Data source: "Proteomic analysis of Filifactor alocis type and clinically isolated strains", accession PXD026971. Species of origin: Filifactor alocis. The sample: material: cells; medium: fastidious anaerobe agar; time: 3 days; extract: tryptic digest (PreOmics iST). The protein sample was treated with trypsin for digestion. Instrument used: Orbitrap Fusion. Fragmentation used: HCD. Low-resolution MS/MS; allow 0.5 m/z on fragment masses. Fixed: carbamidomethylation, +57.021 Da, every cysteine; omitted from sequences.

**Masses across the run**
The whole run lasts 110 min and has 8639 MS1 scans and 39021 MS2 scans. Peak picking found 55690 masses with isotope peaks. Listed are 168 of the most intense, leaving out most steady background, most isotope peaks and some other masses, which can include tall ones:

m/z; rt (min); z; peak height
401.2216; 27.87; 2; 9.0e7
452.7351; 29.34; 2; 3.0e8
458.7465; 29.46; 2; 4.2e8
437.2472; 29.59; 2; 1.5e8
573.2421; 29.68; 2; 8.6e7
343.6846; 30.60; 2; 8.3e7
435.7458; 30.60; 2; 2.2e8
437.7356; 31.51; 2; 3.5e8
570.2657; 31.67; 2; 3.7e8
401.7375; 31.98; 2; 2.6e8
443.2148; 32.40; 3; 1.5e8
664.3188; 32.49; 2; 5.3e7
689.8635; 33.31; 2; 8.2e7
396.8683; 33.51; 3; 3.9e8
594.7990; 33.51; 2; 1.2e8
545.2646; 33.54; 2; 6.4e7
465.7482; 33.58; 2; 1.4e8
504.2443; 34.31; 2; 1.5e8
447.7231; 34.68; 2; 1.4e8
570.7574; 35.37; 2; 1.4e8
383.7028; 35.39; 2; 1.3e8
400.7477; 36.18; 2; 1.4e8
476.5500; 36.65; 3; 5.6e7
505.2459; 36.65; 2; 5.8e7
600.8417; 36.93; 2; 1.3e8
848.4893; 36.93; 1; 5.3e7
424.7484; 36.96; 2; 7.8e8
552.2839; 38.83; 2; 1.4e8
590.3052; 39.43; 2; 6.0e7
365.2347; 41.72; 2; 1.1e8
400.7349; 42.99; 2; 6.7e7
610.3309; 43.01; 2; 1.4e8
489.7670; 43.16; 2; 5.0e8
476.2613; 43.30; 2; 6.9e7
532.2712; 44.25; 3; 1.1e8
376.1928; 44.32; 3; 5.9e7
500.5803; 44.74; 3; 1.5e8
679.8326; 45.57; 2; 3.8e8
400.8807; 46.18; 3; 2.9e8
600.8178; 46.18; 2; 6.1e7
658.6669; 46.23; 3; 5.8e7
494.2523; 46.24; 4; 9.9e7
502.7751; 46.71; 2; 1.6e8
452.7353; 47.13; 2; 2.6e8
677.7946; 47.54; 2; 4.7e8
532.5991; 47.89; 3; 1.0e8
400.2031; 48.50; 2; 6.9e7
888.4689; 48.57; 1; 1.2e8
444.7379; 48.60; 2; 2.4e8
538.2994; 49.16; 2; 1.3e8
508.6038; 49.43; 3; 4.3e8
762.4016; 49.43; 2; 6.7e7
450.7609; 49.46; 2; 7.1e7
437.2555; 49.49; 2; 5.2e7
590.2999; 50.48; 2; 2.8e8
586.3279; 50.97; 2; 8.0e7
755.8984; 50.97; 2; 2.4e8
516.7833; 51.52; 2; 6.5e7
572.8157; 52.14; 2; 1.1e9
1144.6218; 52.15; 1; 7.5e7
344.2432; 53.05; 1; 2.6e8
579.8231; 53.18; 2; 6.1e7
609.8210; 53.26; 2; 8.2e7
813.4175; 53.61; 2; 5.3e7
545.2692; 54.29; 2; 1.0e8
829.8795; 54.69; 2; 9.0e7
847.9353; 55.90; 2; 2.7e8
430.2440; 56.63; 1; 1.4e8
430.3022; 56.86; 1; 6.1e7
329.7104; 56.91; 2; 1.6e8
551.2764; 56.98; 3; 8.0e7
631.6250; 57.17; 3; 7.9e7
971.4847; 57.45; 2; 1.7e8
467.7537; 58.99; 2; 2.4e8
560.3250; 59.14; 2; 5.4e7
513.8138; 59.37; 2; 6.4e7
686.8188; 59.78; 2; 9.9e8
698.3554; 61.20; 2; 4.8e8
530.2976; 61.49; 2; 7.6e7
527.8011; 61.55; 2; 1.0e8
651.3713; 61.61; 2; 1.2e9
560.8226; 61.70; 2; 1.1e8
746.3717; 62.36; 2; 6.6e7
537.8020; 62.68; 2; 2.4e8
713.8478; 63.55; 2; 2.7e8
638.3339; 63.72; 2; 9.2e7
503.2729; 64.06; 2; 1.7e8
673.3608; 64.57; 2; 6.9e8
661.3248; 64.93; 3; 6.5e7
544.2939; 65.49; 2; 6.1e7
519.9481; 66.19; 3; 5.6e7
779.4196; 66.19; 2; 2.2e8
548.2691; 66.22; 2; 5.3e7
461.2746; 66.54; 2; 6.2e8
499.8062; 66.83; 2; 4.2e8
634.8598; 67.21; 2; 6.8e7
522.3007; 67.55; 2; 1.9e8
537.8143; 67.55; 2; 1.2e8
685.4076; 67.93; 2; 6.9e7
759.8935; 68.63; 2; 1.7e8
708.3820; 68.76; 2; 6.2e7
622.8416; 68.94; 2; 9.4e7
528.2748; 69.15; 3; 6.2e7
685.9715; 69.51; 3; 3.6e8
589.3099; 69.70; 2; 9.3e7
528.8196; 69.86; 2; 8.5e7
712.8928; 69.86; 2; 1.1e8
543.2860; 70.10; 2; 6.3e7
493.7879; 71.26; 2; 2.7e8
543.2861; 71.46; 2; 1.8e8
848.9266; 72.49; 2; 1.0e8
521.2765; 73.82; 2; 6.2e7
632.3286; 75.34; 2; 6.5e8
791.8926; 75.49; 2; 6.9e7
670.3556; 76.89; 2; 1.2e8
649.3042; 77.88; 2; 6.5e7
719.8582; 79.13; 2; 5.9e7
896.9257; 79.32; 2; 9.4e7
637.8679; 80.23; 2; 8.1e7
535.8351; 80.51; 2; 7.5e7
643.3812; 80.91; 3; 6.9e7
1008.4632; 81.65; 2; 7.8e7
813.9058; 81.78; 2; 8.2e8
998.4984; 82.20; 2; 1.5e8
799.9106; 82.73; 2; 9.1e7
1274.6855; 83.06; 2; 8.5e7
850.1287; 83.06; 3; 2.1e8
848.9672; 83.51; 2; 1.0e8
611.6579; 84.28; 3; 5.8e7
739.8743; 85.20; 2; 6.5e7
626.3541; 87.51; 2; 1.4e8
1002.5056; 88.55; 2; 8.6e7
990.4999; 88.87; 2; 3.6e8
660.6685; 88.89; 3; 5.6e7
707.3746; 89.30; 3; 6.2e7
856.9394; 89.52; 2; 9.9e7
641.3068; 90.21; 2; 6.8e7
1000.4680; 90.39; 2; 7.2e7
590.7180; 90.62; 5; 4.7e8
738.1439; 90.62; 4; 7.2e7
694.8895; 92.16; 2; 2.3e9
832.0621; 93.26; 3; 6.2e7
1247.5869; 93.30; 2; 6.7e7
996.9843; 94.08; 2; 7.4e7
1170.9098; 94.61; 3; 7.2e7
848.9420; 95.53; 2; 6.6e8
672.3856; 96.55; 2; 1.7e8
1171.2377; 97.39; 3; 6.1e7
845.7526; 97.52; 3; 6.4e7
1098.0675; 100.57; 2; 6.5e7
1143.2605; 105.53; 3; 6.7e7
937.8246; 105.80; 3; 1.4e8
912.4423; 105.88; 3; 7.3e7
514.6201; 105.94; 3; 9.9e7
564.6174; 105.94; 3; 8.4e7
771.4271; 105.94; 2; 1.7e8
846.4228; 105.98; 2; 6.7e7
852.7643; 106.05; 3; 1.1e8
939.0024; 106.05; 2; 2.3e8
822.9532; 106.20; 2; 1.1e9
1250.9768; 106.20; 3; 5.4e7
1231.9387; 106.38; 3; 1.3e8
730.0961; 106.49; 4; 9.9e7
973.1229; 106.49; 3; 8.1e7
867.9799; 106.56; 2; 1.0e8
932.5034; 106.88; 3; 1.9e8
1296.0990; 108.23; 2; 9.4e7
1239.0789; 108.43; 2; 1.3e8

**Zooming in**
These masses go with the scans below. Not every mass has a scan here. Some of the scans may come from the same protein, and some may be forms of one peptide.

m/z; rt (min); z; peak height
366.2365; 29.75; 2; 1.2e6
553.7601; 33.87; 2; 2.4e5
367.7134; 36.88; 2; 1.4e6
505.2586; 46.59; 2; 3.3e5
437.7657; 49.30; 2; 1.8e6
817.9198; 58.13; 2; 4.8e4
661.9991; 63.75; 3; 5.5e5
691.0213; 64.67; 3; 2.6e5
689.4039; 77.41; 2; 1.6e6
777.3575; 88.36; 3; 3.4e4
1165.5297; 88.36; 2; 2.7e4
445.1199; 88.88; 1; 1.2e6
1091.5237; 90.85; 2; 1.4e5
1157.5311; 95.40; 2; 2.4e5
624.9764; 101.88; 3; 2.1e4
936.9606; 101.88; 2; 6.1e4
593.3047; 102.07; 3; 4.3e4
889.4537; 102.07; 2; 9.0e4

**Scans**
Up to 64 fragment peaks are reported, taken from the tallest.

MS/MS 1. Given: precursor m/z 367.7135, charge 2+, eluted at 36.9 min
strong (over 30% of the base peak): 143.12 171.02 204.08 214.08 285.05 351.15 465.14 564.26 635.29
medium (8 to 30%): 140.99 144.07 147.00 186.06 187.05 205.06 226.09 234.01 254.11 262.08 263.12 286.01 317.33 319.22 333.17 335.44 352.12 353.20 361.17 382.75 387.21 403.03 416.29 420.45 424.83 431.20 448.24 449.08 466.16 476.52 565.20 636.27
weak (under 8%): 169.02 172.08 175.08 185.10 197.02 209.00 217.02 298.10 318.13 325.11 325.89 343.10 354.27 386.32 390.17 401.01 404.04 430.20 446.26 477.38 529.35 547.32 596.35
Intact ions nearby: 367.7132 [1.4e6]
Assigned peaks:
147.00 y1
204.08 y2
351.15 y3
465.14 y4
564.26 y5
635.29 y6
171.02 b2
186.06 y2-H2O
333.17 y3-H2O
547.32 y5-NH3
143.12 a2
352.12 y3 isotope
466.16 y4 isotope
565.20 y5 isotope
636.27 y6 isotope
Best hit: VAVNFGK - 99%

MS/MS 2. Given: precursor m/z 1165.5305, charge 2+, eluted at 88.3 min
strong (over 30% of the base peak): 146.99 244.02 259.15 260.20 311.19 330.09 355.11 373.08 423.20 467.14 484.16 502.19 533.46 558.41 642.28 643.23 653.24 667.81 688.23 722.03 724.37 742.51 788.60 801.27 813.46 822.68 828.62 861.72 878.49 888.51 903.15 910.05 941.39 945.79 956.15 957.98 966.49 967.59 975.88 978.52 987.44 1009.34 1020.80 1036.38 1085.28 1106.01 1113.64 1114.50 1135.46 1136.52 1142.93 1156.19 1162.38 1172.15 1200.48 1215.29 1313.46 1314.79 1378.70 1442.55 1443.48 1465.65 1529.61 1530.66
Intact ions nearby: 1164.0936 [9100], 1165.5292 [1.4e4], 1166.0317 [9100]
Assigned peaks:
146.99 y1
423.20 y3
966.49 y8
1113.64 y9
1200.48 y10
1313.46 y11
1442.55 y12
722.03 y12²⁺
1529.61 y13
244.02 b2
373.08 b3
502.19 b4
688.23 b5
801.27 b6
888.51 b7
355.11 b3-H2O
484.16 b4-H2O
1156.19 parent-H2O²⁺
967.59 y8 isotope
1114.50 y9 isotope
1443.48 y12 isotope
1530.66 y13 isotope
Best hit: ENEEWLSELSM[Oxidation]SQAEQYIK - 99%

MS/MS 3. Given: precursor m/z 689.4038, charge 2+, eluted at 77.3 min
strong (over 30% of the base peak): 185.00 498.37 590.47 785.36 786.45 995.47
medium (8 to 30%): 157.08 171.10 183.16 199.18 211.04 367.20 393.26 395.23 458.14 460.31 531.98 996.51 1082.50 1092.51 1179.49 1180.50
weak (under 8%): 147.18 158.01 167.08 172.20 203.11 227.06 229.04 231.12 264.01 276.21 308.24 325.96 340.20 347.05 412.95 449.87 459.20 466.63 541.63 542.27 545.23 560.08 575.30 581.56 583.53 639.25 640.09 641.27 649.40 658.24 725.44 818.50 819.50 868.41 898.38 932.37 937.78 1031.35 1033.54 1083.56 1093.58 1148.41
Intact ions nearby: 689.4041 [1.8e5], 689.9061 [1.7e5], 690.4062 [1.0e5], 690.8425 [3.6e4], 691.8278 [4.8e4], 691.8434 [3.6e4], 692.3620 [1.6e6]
Assigned peaks:
147.18 y1
276.21 y2
347.05 y3
460.31 y4
785.36 y7
393.26 y7²⁺
898.38 y8
449.87 y8²⁺
995.47 y9
498.37 y9²⁺
1082.50 y10
1179.49 y11
590.47 y11²⁺
199.18 b2
1031.35 b10
171.10 a2
786.45 y7 isotope
996.51 y9 isotope
1083.56 y10 isotope
1180.50 y11 isotope
Best hit: VVPSPLPIDIAEK - 99%

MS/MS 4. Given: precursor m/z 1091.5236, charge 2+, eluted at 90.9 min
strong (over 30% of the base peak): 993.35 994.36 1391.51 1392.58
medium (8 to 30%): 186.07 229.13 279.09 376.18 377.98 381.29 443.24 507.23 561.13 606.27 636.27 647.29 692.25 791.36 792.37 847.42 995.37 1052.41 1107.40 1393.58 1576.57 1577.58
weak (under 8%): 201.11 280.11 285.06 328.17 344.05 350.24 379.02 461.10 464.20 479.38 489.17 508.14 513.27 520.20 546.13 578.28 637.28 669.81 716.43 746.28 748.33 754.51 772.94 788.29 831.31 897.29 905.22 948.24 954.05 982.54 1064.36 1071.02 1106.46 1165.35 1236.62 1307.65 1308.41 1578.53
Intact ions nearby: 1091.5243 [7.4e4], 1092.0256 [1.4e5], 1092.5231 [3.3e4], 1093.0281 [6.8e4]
Assigned peaks:
376.18 y3
636.27 y5
993.35 y8
1106.46 y9
1391.51 y12
1576.57 y14
279.09 b2
377.98 b3
507.23 b4
606.27 b5
791.36 b7
489.17 b4-H2O
350.24 a3
578.28 a5
379.02 b3 isotope
508.14 b4 isotope
637.28 y5 isotope
994.36 y8 isotope
1392.58 y12 isotope
Best hit: YDVEVGQPTSIPFIMENDK - 99%

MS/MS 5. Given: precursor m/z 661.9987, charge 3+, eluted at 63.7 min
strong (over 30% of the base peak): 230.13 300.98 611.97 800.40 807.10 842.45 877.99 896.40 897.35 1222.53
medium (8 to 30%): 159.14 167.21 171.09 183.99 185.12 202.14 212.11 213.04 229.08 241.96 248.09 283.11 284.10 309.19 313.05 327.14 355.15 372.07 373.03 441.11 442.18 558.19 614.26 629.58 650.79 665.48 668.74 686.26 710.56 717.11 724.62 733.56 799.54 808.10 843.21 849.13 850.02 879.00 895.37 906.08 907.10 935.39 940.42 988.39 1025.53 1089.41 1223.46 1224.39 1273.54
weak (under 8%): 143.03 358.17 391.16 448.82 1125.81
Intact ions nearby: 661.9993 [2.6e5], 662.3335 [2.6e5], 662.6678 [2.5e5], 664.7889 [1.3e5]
Assigned peaks:
248.09 y2
558.19 y4
686.26 y6
896.40 y8
448.82 y8²⁺
1222.53 y11
611.97 y11²⁺
668.74 y12²⁺
733.56 y13²⁺
807.10 y14²⁺
842.45 y15²⁺
877.99 y16²⁺
935.39 y17²⁺
230.13 b2
300.98 b3
372.07 b4
391.16 y7-H2O²⁺
213.04 b2-NH3
283.11 b3-H2O
284.10 b3-NH3
897.35 y8 isotope
1223.46 y11 isotope
Best hit: NDAAFENPTKPIGAFYTK - 99%

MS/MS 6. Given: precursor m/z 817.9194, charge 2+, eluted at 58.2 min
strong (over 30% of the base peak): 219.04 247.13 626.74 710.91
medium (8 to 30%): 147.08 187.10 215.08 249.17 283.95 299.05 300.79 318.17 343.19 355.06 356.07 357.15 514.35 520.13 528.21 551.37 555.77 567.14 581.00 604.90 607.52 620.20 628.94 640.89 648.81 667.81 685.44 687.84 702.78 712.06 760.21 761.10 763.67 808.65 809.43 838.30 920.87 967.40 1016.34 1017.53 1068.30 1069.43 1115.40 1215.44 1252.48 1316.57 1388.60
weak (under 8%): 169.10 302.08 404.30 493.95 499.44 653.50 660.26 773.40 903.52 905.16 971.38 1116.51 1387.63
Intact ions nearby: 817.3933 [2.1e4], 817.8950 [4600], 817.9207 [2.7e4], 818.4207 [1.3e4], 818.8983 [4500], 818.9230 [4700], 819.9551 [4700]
Assigned peaks:
147.08 y1
404.30 y3
660.26 y5
773.40 y6
1016.34 y8
1115.40 y9
1252.48 y10
626.74 y10²⁺
710.91 y12²⁺
760.21 y13²⁺
215.08 b2
520.13 b5
187.10 a2
283.95 a3
355.06 a4
808.65 parent-H2O²⁺
1017.53 y8 isotope
1116.51 y9 isotope
Best hit: DVPAHVNEIQQAWK - 99%

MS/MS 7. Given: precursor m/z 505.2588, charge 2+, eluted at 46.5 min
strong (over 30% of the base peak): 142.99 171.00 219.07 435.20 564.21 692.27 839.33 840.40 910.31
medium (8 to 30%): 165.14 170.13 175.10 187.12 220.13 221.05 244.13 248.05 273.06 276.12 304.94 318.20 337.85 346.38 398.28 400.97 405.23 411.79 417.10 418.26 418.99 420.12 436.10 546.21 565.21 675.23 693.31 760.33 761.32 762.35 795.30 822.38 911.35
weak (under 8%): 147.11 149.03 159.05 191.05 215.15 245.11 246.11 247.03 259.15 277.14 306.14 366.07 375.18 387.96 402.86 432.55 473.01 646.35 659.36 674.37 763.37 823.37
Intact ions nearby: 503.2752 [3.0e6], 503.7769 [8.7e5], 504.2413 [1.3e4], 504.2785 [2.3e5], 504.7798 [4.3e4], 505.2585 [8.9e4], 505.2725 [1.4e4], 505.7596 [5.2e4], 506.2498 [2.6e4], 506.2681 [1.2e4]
Assigned peaks:
175.10 y1
435.20 y3
564.21 y4
692.27 y5
839.33 y6
420.12 y6²⁺
910.31 y7
171.00 b2
318.20 b3
417.10 y3-H2O
546.21 y4-H2O
674.37 y5-H2O
675.23 y5-NH3
142.99 a2
436.10 y3 isotope
565.21 y4 isotope
693.31 y5 isotope
840.40 y6 isotope
911.35 y7 isotope
Best hit: VAFQEPYR - 99%

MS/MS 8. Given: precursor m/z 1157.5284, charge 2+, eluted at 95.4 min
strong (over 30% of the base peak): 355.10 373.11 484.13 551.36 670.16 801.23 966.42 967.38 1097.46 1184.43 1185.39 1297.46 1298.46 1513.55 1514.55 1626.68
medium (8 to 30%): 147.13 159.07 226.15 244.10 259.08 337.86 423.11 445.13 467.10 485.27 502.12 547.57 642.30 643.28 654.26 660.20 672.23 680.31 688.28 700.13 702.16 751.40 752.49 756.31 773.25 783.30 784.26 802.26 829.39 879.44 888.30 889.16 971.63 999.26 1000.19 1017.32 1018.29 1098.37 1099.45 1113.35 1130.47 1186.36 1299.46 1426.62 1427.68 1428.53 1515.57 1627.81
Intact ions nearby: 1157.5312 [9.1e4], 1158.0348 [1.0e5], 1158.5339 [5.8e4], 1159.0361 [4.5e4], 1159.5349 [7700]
Relative to scan 2, the neutral mass is about 16.00 Da lighter. The peaks in common include scan 2's b3, b4, b5, b6, b7, y1, y3 and y8. Moved by the same mass: scan 2's y9 to 1097.46, y10 to 1184.43, y11 to 1297.46, y12 to 1426.62, y13 to 1513.55.
Assigned peaks:
147.13 y1
423.11 y3
551.36 y4
680.31 y5
751.40 y6
879.44 y7
966.42 y8
1097.46 y9
1184.43 y10
1297.46 y11
1426.62 y12
1513.55 y13
1626.68 y14
971.63 y16²⁺
244.10 b2
373.11 b3
502.12 b4
688.28 b5
801.23 b6
888.30 b7
1017.32 b8
1130.47 b9
226.15 b2-H2O
355.10 b3-H2O
484.13 b4-H2O
670.16 b5-H2O
783.30 b6-H2O
784.26 b6-NH3
999.26 b8-H2O
1000.19 b8-NH3
1113.35 b9-NH3
660.20 a5
773.25 a6
159.07 W immonium
485.27 b4-H2O isotope
752.49 y6 isotope
802.26 b6 isotope
889.16 b7 isotope
967.38 y8 isotope
1018.29 b8 isotope
1098.37 y9 isotope
1185.39 y10 isotope
1298.46 y11 isotope
1427.68 y12 isotope
1514.55 y13 isotope
1627.81 y14 isotope
Best hit: ENEEWLSELSMSQAEQYIK - 99%

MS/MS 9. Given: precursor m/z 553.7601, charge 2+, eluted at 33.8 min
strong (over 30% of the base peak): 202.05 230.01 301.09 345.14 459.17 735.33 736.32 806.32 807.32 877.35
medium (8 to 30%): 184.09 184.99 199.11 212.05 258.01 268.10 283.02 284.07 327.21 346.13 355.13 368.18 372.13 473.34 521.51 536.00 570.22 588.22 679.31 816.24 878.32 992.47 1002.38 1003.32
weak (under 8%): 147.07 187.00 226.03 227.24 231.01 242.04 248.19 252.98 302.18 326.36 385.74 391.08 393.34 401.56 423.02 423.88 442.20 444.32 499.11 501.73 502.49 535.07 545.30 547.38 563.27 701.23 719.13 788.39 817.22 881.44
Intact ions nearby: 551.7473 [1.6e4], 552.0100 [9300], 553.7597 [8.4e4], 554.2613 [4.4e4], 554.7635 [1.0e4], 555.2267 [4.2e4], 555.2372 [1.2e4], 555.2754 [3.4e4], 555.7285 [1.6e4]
Relative to scan 5, this peptide measures about 877.47 Da lighter. Recurring here: that scan's b2, b3, b4 and y2. Shifted by that mass, divided by the ion's charge: that scan's y11 to 345.14 (y3 here), y14²⁺ to 368.18 (y6²⁺ here).
Assigned peaks:
147.07 y1
248.19 y2
345.14 y3
459.17 y4
588.22 y5
735.33 y6
368.18 y6²⁺
806.32 y7
877.35 y8
992.47 y9
230.01 b2
301.09 b3
372.13 b4
327.21 y3-H2O
442.20 y4-NH3
570.22 y5-H2O
788.39 y7-H2O
212.05 b2-H2O
283.02 b3-H2O
284.07 b3-NH3
355.13 b4-NH3
202.05 a2
736.32 y6 isotope
807.32 y7 isotope
878.32 y8 isotope
Best hit: NDAAFENPTK - 99%

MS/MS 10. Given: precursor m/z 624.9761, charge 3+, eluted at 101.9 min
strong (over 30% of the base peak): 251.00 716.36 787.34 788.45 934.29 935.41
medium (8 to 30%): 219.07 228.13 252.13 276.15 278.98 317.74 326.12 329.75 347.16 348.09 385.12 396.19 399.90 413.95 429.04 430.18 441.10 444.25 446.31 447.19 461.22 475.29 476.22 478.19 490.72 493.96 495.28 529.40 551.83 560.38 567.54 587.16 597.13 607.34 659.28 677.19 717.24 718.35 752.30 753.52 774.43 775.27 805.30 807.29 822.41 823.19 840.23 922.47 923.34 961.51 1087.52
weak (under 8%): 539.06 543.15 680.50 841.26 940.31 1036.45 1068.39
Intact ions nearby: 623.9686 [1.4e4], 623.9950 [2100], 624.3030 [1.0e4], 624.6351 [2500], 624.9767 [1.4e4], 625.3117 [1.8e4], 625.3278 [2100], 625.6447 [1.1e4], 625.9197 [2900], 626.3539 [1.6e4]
Assigned peaks:
276.15 y2
347.16 y3
461.22 y4
560.38 y5
659.28 y6
716.36 y7
787.34 y8
934.29 y9
278.98 b2
840.23 b7
543.15 y5-NH3
1087.52 y11-NH3
1068.39 b9-H2O
251.00 a2
717.24 y7 isotope
788.45 y8 isotope
841.26 b7 isotope
935.41 y9 isotope
Best hit: DYNTFQAVFAGVVNAEK - 99%

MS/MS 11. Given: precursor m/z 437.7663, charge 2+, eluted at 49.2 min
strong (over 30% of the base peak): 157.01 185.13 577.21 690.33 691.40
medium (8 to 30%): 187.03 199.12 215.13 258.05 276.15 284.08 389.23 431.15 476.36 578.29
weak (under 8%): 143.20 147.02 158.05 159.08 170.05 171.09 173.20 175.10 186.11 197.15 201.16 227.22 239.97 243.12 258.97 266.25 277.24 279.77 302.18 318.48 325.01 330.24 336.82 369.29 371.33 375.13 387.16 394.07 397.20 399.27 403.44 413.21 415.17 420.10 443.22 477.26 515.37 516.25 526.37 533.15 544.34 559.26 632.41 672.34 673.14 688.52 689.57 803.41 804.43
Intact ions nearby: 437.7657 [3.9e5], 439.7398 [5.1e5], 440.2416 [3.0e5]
Assigned peaks:
147.02 y1
276.15 y2
389.23 y3
476.36 y4
577.21 y5
690.33 y6
803.41 y7
185.13 b2
399.27 b4
258.05 y2-H2O
559.26 y5-H2O
672.34 y6-H2O
157.01 a2
477.26 y4 isotope
578.29 y5 isotope
691.40 y6 isotope
Best hit: ALITSLEK - 99%

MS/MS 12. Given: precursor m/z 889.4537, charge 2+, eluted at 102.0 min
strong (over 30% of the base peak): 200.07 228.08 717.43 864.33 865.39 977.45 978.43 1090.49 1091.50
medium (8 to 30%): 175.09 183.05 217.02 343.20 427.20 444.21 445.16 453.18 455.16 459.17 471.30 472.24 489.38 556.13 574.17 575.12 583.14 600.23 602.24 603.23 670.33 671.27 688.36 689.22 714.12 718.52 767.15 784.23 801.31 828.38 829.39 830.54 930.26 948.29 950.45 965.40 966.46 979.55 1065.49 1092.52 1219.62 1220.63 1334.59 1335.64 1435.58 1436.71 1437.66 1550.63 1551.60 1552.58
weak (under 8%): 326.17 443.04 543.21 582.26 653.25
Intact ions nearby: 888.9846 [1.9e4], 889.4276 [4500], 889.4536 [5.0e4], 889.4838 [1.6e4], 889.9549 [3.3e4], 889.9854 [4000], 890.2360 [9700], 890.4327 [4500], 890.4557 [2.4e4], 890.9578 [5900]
Assigned peaks:
175.09 y1
602.24 y5
717.43 y6
864.33 y7
977.45 y8
1090.49 y9
1219.62 y10
1334.59 y11
1435.58 y12
1550.63 y13
228.08 b2
343.20 b3
444.21 b4
801.31 b7
472.24 y4-NH3
326.17 b3-NH3
427.20 b4-NH3
671.27 b6-NH3
784.23 b7-NH3
200.07 a2
489.38 y8²⁺ or y4
603.23 y5 isotope
718.52 y6 isotope
865.39 y7 isotope
978.43 y8 isotope
1220.63 y10 isotope
1335.64 y11 isotope
1436.71 y12 isotope
1551.60 y13 isotope
Best hit: NLDTDEIIFDLNSLR - 99%

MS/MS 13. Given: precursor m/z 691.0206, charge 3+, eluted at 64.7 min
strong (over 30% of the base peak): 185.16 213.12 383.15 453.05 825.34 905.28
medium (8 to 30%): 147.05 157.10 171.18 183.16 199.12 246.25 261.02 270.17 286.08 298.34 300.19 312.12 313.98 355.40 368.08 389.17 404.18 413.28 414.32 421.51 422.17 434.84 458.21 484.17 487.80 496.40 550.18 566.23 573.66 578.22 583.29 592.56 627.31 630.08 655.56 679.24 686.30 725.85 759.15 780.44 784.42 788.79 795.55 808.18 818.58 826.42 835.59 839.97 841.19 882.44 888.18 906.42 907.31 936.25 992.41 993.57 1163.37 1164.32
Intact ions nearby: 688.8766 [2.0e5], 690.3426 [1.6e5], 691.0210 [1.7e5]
Assigned peaks:
147.05 y1
422.17 y3
550.18 y4
679.24 y5
808.18 y6
905.28 y7
453.05 y7²⁺
992.41 y8
1163.37 y10
788.79 y15²⁺
213.12 b2
312.12 b3
383.15 b4
496.40 b5
795.55 b9
825.34 b17²⁺
404.18 y3-H2O
185.16 a2
906.42 y7 isotope
1164.32 y10 isotope
Best hit: IVVALGGNALGNSPEEQM[Oxidation]QK - 99%

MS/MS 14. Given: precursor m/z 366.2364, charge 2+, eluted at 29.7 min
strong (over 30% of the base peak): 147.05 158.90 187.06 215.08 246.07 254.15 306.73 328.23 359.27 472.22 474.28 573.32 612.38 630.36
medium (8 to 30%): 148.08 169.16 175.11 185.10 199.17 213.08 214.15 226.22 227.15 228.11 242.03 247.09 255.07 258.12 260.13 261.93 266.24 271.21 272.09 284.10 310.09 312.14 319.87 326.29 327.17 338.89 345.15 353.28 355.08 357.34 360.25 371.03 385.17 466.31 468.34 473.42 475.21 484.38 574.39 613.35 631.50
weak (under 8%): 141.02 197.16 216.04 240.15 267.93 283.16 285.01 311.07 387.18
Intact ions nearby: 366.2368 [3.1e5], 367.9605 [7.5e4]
Assigned peaks:
147.05 y1
246.07 y2
359.27 y3
472.22 y4
573.32 y5
630.36 y6
158.90 b2
260.13 b3
141.02 b2-H2O
242.03 b3-H2O
357.34 parent-H2O²⁺
360.25 y3 isotope
473.42 y4 isotope
574.39 y5 isotope
631.50 y6 isotope
Best hit: TGTIIVK - 99%

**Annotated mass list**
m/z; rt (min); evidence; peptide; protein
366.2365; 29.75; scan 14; TGTIIVK; arcC
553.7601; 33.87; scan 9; NDAAFENPTK; arcC
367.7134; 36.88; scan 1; VAVNFGK; arcC
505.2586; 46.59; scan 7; VAFQEPYR; DUF4300 domain-containing protein (D6GPT2)
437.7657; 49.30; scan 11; ALITSLEK; arcC
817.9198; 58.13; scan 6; DVPAHVNEIQQAWK; DUF4300 domain-containing protein (D6GPT2)
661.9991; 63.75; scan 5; NDAAFENPTKPIGAFYTK; arcC
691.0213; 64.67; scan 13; IVVALGGNALGNSPEEQM[Oxidation]QK; arcC
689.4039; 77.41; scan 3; VVPSPLPIDIAEK; arcC
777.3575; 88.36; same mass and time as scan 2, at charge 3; ENEEWLSELSM[Oxidation]SQAEQYIK; arcC
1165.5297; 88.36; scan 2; ENEEWLSELSM[Oxidation]SQAEQYIK; arcC
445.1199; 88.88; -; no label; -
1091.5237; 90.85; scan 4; YDVEVGQPTSIPFIMENDK; DUF4300 domain-containing protein (D6GPT2)
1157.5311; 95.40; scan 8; ENEEWLSELSMSQAEQYIK; arcC
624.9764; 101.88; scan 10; DYNTFQAVFAGVVNAEK; DUF4300 domain-containing protein (D6GPT2)
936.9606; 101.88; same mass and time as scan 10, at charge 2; DYNTFQAVFAGVVNAEK; DUF4300 domain-containing protein (D6GPT2)
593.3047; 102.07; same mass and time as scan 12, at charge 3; NLDTDEIIFDLNSLR; DUF4300 domain-containing protein (D6GPT2)
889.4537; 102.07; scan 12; NLDTDEIIFDLNSLR; DUF4300 domain-containing protein (D6GPT2)

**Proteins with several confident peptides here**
- Scans 1, 2, 3, 5, 8, 9, 11, 13 and 14: 8 peptides of Carbamate kinase (arcC, D6GSH7). These scans cover residues 4-23, 117-134, 159-171, 235-260, 288-295 and 304-310 of its 310 residues.
- Scans 4, 6, 7, 10 and 12: 5 peptides of DUF4300 domain-containing protein (HMPREF0389_00705, D6GPT2). These scans cover residues 138-152, 162-178, 181-194, 247-254 and 272-290 of its 301 residues.